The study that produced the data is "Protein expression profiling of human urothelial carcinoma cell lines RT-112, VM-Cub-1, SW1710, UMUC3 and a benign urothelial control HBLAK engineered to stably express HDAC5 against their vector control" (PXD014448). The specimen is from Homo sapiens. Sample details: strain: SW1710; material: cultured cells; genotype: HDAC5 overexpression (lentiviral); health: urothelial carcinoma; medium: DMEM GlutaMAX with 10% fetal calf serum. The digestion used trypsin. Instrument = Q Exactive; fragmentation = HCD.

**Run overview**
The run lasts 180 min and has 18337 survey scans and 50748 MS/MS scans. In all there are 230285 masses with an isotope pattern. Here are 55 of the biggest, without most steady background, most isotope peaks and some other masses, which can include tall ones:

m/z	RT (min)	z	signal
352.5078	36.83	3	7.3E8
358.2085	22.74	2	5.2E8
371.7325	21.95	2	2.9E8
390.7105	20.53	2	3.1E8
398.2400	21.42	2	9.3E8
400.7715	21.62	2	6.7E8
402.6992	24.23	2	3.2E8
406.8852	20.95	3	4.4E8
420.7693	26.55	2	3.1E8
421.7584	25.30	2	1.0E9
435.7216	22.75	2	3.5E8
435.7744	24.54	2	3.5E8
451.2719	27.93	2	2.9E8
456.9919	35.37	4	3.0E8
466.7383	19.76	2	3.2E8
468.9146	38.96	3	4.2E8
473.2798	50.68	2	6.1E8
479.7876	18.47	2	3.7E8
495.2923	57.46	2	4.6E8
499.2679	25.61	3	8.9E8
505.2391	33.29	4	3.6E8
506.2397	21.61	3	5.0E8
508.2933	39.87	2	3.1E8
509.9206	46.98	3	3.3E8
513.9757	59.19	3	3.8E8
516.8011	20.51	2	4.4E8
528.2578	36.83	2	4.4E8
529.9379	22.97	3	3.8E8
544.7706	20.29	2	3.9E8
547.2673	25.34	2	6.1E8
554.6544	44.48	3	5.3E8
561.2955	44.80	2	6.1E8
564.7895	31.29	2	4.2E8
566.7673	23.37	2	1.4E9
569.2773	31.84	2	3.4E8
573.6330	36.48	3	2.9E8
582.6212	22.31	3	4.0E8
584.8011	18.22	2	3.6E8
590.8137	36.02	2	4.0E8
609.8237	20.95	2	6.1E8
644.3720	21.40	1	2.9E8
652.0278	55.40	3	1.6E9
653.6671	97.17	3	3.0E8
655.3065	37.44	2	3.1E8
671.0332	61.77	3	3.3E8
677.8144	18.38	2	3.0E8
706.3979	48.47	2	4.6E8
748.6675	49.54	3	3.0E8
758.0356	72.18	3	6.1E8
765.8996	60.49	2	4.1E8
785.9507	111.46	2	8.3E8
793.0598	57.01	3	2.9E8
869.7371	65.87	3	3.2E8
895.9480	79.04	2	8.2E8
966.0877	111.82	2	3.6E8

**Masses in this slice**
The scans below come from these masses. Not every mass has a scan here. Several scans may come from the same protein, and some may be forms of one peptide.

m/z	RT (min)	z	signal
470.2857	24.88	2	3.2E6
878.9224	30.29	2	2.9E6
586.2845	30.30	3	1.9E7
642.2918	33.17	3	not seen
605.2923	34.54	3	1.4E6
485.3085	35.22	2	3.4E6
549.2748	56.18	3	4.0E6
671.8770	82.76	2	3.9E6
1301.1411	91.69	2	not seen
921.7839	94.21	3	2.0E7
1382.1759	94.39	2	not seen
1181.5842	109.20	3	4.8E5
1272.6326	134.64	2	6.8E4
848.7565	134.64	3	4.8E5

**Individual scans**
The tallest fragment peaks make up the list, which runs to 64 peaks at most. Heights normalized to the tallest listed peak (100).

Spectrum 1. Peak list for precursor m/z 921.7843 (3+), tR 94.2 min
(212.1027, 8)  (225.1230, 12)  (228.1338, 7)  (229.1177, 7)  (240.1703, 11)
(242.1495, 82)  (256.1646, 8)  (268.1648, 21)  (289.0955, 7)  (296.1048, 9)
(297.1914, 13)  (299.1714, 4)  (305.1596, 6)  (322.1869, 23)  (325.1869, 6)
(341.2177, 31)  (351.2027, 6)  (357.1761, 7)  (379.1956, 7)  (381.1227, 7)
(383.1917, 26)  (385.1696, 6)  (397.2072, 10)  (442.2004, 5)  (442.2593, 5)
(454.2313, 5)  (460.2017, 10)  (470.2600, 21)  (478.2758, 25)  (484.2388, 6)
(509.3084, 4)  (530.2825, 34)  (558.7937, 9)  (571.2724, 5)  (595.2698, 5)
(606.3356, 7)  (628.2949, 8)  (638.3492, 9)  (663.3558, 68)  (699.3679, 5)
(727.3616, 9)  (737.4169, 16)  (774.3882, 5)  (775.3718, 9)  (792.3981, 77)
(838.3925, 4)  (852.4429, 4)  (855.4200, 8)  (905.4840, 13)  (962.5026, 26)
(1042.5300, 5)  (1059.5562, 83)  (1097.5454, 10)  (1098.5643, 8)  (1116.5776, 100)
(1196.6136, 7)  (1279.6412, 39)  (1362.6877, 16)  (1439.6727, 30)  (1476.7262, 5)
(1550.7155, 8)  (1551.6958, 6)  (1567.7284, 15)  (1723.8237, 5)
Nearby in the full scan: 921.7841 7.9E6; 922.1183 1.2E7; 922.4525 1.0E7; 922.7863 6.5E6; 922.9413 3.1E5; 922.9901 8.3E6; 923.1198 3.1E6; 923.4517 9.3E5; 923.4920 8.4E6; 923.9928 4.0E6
Annotated peaks:
322.19 → y2
478.28 → y4
606.34 → y5
663.36 → y6
792.40 → y7
905.48 → y8
962.50 → y9
1059.56 → y10
530.28 → y10++
1116.58 → y11
558.79 → y11++
1279.64 → y12
1439.67 → y13
1567.73 → y14
1723.82 → y16
242.15 → b2
341.22 → b3
470.26 → b4
638.35 → b6
737.42 → b7
852.44 → b8
1097.55 → b11
1196.61 → b12
305.16 → y2-NH3
774.39 → y7-H2O
775.37 → y7-NH3
1042.53 → y10-NH3
1098.56 → y11-H2O
1550.72 → y14-NH3
225.12 → b2-NH3
212.10 → internal GPG
228.13 → internal QV
229.12 → internal VE
268.16 → internal PAV
289.10 → internal QC(+57.02)
325.19 → internal GPGI
357.18 → internal QVE
381.12 → internal C(+57.02)YG
383.19 → internal PAVD
397.21 → internal VEPA
454.23 → internal QVEP
484.24 → internal PAVDT
571.27 → internal PAVDTS
Candidate peptides:
1. LQVEPAVDTSGVQC(+57.02)YGPGIEGQGVFR (99%)
Source protein: Filamin-A (FLNA, P21333)

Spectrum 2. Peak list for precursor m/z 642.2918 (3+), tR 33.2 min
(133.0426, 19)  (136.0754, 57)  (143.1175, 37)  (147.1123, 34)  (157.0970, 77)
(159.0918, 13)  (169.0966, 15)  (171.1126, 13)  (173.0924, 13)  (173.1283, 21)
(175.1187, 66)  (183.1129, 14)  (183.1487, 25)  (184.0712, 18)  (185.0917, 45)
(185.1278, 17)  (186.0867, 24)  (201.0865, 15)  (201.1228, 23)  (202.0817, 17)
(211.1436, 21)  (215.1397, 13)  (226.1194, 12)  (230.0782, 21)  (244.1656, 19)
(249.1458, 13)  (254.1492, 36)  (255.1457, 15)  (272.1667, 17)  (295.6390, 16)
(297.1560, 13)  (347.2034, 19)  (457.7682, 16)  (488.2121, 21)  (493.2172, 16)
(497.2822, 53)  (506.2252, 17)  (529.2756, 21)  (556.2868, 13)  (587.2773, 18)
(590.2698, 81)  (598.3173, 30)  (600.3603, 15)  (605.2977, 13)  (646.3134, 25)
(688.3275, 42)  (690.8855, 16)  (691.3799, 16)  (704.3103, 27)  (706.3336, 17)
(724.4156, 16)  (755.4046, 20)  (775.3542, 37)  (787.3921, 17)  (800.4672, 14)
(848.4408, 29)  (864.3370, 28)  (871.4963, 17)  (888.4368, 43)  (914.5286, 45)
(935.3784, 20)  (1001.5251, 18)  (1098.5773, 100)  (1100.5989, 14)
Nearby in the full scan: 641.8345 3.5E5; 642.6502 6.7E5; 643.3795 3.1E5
Annotated peaks:
175.12 → y1
493.22 → y4
590.27 → y5
295.64 → y5++
704.31 → y6
864.34 → y7
935.38 → y8
506.23 → b4
605.30 → b5
706.33 → b6
488.21 → b4-H2O
587.28 → b5-H2O
688.33 → b6-H2O
787.39 → b7-H2O
133.04 → imm(C(cam))
136.08 → imm(Y)
Candidate peptides:
1. (+57.02)-SPYTVTVGQAC(+57.02)NPSAC(+57.02)R (55%)
2. something unlisted (45%)
Source protein: Filamin-A (FLNA, P21333), if the peptide is right

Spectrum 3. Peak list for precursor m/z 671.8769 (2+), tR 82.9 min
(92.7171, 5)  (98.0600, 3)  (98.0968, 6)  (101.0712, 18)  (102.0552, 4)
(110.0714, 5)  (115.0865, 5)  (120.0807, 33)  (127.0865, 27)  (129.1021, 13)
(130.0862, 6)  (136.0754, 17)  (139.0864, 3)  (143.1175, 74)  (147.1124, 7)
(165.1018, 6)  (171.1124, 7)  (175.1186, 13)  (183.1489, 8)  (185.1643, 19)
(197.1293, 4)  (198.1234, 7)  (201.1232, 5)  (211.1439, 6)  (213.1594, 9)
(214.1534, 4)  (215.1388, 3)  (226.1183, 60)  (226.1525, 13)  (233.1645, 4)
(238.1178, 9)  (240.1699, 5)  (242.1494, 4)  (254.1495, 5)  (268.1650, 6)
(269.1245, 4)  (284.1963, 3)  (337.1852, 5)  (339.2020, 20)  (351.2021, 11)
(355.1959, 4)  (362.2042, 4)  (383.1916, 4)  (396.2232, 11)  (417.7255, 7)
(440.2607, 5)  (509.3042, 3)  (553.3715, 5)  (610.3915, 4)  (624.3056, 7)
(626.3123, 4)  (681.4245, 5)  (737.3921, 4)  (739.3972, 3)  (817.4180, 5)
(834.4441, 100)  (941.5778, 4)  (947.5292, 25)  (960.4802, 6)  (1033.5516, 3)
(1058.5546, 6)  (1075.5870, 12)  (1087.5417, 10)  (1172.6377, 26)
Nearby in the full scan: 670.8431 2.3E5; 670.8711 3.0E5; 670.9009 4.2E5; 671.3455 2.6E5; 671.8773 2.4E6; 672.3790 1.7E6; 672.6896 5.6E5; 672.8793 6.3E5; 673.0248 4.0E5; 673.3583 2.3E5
Annotated peaks:
175.12 → y1
624.31 → y5
737.39 → y6
834.44 → y7
417.73 → y7++
947.53 → y8
1075.59 → y9
1172.64 → y10
171.11 → b1
268.17 → b2
396.22 → b3
509.30 → b4
817.42 → y7-NH3
1058.55 → y9-NH3
143.12 → a1
240.17 → a2
183.15 → internal LP-CO
197.13 → internal IT-H2O
198.12 → internal PQ-CO
211.14 → internal LP
214.15 → internal QL-CO
215.14 → internal IT
226.12 → internal PQ
242.15 → internal QL
339.20 → internal PQL
101.07 → imm(Q)
120.08 → imm(F)
Candidate peptides:
1. (+57.02)-LPQLPITNFSR (85%)
2. something unlisted (15%)
Source protein: Filamin-A (FLNA, P21333)

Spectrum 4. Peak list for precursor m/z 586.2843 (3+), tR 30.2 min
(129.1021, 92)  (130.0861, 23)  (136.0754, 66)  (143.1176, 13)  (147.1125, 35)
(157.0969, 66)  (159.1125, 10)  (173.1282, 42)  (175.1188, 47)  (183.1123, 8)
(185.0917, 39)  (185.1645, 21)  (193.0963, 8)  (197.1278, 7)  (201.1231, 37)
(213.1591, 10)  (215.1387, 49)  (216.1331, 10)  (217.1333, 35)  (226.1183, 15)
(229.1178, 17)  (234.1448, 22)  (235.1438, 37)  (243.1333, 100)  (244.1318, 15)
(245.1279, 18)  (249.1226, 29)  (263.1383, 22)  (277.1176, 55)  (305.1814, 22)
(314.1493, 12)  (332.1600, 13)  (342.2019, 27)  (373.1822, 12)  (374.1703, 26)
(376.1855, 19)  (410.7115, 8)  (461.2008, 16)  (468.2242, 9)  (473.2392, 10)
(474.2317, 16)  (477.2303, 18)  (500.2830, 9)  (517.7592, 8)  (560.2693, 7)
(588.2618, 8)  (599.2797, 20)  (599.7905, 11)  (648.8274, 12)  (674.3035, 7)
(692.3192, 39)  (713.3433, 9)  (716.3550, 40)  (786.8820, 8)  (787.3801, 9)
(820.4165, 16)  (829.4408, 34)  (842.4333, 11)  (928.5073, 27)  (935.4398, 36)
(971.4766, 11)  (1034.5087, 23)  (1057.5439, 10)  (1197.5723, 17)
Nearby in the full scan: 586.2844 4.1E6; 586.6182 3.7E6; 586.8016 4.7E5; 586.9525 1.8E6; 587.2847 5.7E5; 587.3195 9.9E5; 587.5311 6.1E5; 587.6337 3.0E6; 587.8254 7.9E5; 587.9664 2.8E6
Annotated peaks:
147.11 → y1
234.14 → y2
305.18 → y3
477.23 → y5
692.32 → y7
820.42 → y8
410.71 → y8++
935.44 → y9
468.22 → y9++
1034.51 → y10
517.76 → y10++
1197.57 → y11
648.83 → y12++
713.34 → y13++
786.88 → y14++
185.09 → b2
332.16 → b3
461.20 → b4
560.27 → b5
129.10 → y1-H2O
130.09 → y1-NH3
216.13 → y2-H2O
588.26 → y6-NH3
674.30 → y7-H2O
314.15 → b3-H2O
157.10 → a2
374.17 → internal PFE
376.19 → internal FEV
473.24 → internal PFEV
136.08 → imm(Y)
787.38 → y14++ isotope
Candidate peptides:
1. SPFEVYVDKSQGDASK (99%)
Source protein: Filamin-A (FLNA, P21333)

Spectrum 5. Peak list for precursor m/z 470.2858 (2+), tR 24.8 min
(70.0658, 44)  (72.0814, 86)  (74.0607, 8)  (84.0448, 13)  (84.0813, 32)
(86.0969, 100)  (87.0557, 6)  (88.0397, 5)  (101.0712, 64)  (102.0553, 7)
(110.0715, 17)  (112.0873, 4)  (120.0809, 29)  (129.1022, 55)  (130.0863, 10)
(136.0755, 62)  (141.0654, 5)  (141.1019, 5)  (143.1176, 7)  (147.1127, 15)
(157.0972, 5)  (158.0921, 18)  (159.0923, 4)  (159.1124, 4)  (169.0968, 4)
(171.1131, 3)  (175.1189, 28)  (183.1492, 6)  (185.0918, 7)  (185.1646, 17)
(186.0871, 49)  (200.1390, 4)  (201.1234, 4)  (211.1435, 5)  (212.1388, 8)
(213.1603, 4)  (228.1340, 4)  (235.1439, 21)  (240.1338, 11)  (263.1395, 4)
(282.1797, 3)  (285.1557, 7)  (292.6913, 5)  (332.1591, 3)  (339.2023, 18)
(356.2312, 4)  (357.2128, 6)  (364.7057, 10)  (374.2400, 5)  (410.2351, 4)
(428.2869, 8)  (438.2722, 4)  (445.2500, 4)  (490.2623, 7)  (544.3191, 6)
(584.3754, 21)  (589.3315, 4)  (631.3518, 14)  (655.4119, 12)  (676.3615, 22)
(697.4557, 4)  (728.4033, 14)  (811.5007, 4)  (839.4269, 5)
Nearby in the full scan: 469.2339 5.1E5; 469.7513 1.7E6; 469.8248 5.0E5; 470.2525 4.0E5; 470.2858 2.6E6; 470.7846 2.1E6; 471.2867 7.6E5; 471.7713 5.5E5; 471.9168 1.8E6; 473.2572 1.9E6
Annotated peaks:
147.11 → y1
374.24 → y3
584.38 → y5
292.69 → y5++
655.41 → y6
811.50 → y8
186.09 → b2
285.16 → b3
129.10 → y1-H2O
130.09 → y1-NH3
356.23 → y3-H2O
357.21 → y3-NH3
101.07 → a1
158.09 → a2
141.10 → internal AP-CO
143.12 → internal VA-CO
157.10 → internal GV
169.10 → internal AP
171.11 → internal VA
183.15 → internal PL-CO
200.14 → internal QV-CO
211.14 → internal PL
228.13 → internal QV
282.18 → internal APL
339.20 → internal PLQ
438.27 → internal PLQV
70.07 → imm(P)
72.08 → imm(V)
84.04 → imm(Q-NH3)
84.08 → imm(K-NH3)
86.10 → imm(L/I)
Candidate peptides:
1. (+57.02)-AGVAPLQVK (85%)
2. something unlisted (15%)
Source protein: Filamin-A (FLNA, P21333)

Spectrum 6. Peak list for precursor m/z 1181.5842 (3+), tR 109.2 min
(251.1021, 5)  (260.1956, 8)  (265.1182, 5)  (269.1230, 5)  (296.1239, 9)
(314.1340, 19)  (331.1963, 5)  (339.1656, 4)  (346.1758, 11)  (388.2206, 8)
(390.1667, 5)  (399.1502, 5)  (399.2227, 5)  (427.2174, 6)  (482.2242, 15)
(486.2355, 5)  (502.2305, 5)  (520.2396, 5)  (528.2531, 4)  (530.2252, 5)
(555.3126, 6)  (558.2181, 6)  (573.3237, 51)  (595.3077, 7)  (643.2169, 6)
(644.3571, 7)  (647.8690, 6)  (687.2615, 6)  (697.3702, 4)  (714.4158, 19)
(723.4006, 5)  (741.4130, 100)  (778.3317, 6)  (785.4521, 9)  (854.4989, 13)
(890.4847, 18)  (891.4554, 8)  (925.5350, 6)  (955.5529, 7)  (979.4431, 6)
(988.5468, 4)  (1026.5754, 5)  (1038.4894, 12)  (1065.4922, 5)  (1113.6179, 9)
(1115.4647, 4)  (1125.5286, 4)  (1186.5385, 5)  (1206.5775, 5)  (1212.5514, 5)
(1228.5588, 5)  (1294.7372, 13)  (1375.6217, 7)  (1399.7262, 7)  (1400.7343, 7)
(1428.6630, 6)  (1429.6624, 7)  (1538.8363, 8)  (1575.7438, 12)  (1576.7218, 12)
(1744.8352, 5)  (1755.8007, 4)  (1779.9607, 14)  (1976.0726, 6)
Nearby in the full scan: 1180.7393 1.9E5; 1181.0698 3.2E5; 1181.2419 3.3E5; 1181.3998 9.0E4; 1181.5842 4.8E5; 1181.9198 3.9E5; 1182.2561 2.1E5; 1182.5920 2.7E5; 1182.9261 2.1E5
Annotated peaks:
331.20 → y3
714.42 → y6
785.45 → y7
955.55 → y9
1294.74 → y12
647.87 → y12++
1538.84 → y14
1779.96 → y17
890.48 → y17++
1976.07 → y19
988.55 → y19++
558.22 → b5-H2O
687.26 → b6-H2O
339.17 → internal PGSP
390.17 → internal PYE
486.24 → internal PGSPF
Candidate peptides:
1. EEGPYEVEVTYDGVPVPGSPFPLEAVAPTK(+57.02)PSK (35%)
2. something unlisted (65%)
Source protein: Filamin-A (FLNA, P21333), if the peptide is right

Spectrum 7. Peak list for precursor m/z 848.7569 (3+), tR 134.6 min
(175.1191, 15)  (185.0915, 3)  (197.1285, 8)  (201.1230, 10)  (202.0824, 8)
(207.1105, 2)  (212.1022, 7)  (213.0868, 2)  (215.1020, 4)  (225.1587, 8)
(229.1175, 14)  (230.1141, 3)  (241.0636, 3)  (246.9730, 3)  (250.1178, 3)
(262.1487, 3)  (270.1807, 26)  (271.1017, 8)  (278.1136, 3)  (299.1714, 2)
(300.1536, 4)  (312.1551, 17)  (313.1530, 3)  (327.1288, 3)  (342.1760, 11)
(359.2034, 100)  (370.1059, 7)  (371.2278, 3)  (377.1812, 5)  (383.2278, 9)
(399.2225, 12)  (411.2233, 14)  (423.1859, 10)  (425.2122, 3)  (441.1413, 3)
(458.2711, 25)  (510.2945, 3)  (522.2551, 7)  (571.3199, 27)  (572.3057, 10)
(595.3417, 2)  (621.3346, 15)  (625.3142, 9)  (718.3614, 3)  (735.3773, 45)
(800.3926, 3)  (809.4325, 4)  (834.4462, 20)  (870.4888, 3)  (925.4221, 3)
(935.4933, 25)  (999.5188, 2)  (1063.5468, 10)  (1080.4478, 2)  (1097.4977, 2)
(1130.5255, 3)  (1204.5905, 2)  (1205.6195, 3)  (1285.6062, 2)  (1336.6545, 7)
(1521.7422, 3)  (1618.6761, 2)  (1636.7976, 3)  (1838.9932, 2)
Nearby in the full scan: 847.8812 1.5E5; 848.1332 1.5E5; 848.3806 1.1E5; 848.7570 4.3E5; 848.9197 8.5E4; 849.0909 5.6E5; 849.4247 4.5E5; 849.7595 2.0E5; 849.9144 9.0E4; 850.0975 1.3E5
Annotated peaks:
175.12 → y1
262.15 → y2
359.20 → y3
458.27 → y4
621.33 → y5
735.38 → y6
834.45 → y7
935.49 → y8
1063.55 → y9
1336.65 → y12
1521.74 → y14
270.18 → b3
399.22 → b4
595.34 → b6
809.43 → b8
342.18 → y3-NH3
1204.59 → y11-NH3
371.23 → a4
185.09 → internal PS
197.13 → internal PV
201.12 → internal TV
212.10 → internal TQ-H2O
215.10 → internal VD
229.12 → internal VE
230.11 → internal TQ
250.12 → internal NY-CO
278.11 → internal NY
312.16 → internal PVD
377.18 → internal VNY
411.22 → internal PVDV
510.29 → internal PVDVV
625.31 → internal PVDVVD
Candidate peptides:
1. GLVEPVDVVDNADGTQTVNYVPSR (99%)
Source protein: Filamin-A (FLNA, P21333)

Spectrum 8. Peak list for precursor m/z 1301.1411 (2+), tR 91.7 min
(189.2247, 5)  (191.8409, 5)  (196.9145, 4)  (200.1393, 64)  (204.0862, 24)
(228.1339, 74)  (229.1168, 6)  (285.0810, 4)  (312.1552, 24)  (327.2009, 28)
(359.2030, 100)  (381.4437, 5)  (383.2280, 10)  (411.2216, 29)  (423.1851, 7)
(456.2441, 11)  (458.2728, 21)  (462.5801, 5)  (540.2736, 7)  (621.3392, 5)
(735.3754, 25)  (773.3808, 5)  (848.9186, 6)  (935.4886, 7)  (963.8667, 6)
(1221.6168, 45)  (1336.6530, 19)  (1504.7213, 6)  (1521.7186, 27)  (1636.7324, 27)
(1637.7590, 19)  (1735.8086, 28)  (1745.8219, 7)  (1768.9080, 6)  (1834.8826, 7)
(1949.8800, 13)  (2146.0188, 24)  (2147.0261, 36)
Relative to scan 7, the neutral mass is about 57.02 Da heavier. Shared peaks include scan 7's y3, y4, y5, y6, y8, y12 and y14. Shifted by that mass: scan 7's b3 to 327.20, b4 to 456.24.
Annotated peaks:
359.20 → y3
458.27 → y4
621.34 → y5
735.38 → y6
935.49 → y8
1221.62 → y11
1336.65 → y12
1521.72 → y14
1636.73 → y15
1735.81 → y16
1834.88 → y17
2146.02 → y20
228.13 → b2
327.20 → b3
456.24 → b4
200.14 → a2
229.12 → internal VE
312.16 → internal PVD
411.22 → internal PVDV
2147.03 → y20 isotope
Candidate peptides:
1. (+57.02)-GLVEPVDVVDNADGTQTVNYVPSR (55%)
2. something unlisted (45%)
Source protein: Filamin-A (FLNA, P21333), if the peptide is right

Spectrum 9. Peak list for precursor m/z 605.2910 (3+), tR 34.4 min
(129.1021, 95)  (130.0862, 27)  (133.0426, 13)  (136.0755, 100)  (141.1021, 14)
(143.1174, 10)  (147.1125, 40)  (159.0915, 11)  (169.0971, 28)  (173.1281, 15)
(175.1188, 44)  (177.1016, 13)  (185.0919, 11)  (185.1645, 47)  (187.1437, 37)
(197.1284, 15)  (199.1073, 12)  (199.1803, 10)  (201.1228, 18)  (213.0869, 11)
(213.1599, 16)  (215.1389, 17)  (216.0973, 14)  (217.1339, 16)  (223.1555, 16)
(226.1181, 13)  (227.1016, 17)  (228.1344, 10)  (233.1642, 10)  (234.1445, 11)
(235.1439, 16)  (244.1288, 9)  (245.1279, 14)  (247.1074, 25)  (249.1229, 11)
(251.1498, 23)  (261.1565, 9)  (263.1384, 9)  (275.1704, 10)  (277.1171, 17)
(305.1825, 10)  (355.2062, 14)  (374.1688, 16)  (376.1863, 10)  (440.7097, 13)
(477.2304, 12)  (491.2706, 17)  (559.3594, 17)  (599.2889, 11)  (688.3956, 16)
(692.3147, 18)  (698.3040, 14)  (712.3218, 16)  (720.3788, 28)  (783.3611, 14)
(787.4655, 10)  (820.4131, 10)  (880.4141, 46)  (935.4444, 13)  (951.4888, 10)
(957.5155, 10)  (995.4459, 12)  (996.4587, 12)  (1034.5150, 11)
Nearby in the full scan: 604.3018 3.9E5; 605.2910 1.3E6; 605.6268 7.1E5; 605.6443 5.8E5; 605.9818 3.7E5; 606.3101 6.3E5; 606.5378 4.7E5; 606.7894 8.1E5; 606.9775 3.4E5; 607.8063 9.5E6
Against scan 4, this peptide measures about 57.02 Da heavier. Recurring here: that scan's y1, y2, y3, y5, y7, y8, y9 and y10.
Annotated peaks:
147.11 → y1
234.14 → y2
305.18 → y3
477.23 → y5
692.31 → y7
820.41 → y8
935.44 → y9
1034.52 → y10
599.29 → y11++
129.10 → y1-H2O
130.09 → y1-NH3
374.17 → internal PFE
376.19 → internal FEV
136.08 → imm(Y)
Candidate peptides:
1. (+57.02)-SPFEVYVDKSQGDASK (55%)
2. SPFE(+57.02)VYVDKSQGDASK (5%)
3. something unlisted (40%)
Same sequence; the site is what is uncertain.
Source protein: Filamin-A (FLNA, P21333), if the peptide is right

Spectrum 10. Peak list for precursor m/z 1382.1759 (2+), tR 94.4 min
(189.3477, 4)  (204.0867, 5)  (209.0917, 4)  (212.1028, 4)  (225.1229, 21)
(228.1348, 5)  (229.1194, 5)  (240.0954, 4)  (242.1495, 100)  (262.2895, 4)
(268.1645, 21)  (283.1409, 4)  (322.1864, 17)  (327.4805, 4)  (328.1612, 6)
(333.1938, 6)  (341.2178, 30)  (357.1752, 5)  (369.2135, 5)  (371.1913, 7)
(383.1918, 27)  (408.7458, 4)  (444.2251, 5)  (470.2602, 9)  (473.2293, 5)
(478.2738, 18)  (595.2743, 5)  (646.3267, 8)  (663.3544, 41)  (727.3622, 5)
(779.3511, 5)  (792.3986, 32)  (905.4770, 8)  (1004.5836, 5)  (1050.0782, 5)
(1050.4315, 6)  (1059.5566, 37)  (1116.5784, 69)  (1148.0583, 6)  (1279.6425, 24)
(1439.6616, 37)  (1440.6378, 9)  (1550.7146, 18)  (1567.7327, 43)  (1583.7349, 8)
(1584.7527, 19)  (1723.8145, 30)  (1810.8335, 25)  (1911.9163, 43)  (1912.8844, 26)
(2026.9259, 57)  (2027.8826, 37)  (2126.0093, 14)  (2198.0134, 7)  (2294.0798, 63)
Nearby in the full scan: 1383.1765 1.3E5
The same neutral mass as scan 1, at another charge and at about the same time. Shared peaks include scan 1's y7, y8, y10, y11, y12, y13, y14 and y16.
Annotated peaks:
322.19 → y2
478.27 → y4
663.35 → y6
792.40 → y7
905.48 → y8
1059.56 → y10
1116.58 → y11
1279.64 → y12
1439.66 → y13
1567.73 → y14
1723.81 → y16
1911.92 → y18
2026.93 → y19
2126.01 → y20
2294.08 → y22
242.15 → b2
341.22 → b3
470.26 → b4
646.33 → y6-NH3
1550.71 → y14-NH3
225.12 → b2-NH3
212.10 → internal GPG
228.13 → internal QV
229.12 → internal VE
268.16 → internal PAV
357.18 → internal QVE
383.19 → internal PAVD
Candidate peptides:
1. LQVEPAVDTSGVQC(+57.02)YGPGIEGQGVFR (99%)
Source protein: Filamin-A (FLNA, P21333)

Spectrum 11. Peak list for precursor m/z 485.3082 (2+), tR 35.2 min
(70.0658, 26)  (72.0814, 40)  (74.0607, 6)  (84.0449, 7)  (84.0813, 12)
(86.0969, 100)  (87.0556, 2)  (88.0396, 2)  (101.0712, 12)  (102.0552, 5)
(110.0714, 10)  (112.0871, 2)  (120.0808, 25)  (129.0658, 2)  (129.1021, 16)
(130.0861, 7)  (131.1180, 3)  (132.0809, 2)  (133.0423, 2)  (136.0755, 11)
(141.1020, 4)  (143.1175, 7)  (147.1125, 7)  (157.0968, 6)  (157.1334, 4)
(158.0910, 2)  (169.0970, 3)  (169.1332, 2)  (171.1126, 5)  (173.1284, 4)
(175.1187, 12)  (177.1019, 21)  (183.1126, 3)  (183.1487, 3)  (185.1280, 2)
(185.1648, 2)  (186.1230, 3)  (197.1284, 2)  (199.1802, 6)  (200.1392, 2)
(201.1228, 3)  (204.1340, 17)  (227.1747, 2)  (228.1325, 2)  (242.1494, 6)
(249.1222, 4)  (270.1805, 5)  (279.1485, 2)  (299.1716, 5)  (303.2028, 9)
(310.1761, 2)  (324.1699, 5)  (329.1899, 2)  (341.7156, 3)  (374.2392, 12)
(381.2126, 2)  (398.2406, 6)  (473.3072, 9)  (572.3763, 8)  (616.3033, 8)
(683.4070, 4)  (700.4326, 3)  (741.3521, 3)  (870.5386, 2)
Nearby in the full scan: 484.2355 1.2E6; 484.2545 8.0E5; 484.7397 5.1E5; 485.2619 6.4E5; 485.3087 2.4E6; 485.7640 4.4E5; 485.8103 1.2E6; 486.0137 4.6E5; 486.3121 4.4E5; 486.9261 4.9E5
Annotated peaks:
175.12 → y1
700.43 → y6
870.54 → y8
270.18 → b3
158.09 → y1-NH3
683.41 → y6-NH3
341.72 → y6-H2O++
185.16 → a2
242.15 → internal LGA
72.08 → imm(V)
84.04 → imm(E-H2O)
86.10 → imm(L/I)
102.06 → imm(E)
112.09 → imm(R-NH3)
Candidate peptides:
1. VLGALVELR (20%)
2. RLQRQLR (20%)
3. something unlisted (60%)
The evidence is split between these peptides.
Source protein: Nuclear receptor subfamily 4 group A member 3 (NR4A3, Q92570), if the peptide is right

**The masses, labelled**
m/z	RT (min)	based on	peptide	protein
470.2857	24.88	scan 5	(+57.02)-AGVAPLQVK	FLNA
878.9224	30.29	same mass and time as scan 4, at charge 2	SPFEVYVDKSQGDASK	FLNA
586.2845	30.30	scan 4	SPFEVYVDKSQGDASK	FLNA
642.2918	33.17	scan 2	(+57.02)-SPYTVTVGQAC(+57.02)NPSAC(+57.02)R (uncertain)	FLNA, if the peptide is right
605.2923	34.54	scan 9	(+57.02)-SPFEVYVDKSQGDASK (uncertain)	FLNA, if the peptide is right
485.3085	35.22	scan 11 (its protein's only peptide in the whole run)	VLGALVELR (only a guess)	NR4A3, if the peptide is right (rests on one peptide)
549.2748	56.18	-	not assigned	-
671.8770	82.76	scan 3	(+57.02)-LPQLPITNFSR	FLNA
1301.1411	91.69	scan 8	(+57.02)-GLVEPVDVVDNADGTQTVNYVPSR (uncertain)	FLNA, if the peptide is right
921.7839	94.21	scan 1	LQVEPAVDTSGVQC(+57.02)YGPGIEGQGVFR	FLNA
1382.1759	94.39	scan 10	LQVEPAVDTSGVQC(+57.02)YGPGIEGQGVFR	FLNA
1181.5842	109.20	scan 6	EEGPYEVEVTYDGVPVPGSPFPLEAVAPTK(+57.02)PSK (only a guess)	FLNA, if the peptide is right
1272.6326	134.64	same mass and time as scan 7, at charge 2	GLVEPVDVVDNADGTQTVNYVPSR	FLNA
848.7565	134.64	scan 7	GLVEPVDVVDNADGTQTVNYVPSR	FLNA

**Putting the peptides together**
- Scans 1, 3, 4, 5, 7 and 10: 5 peptides of Filamin-A (FLNA, P21333). These scans cover residues 180-190, 368-383, 1247-1272, 1478-1486 and 1492-1515 of its 2647 residues. Scans 2, 6, 8 and 9 may belong here too.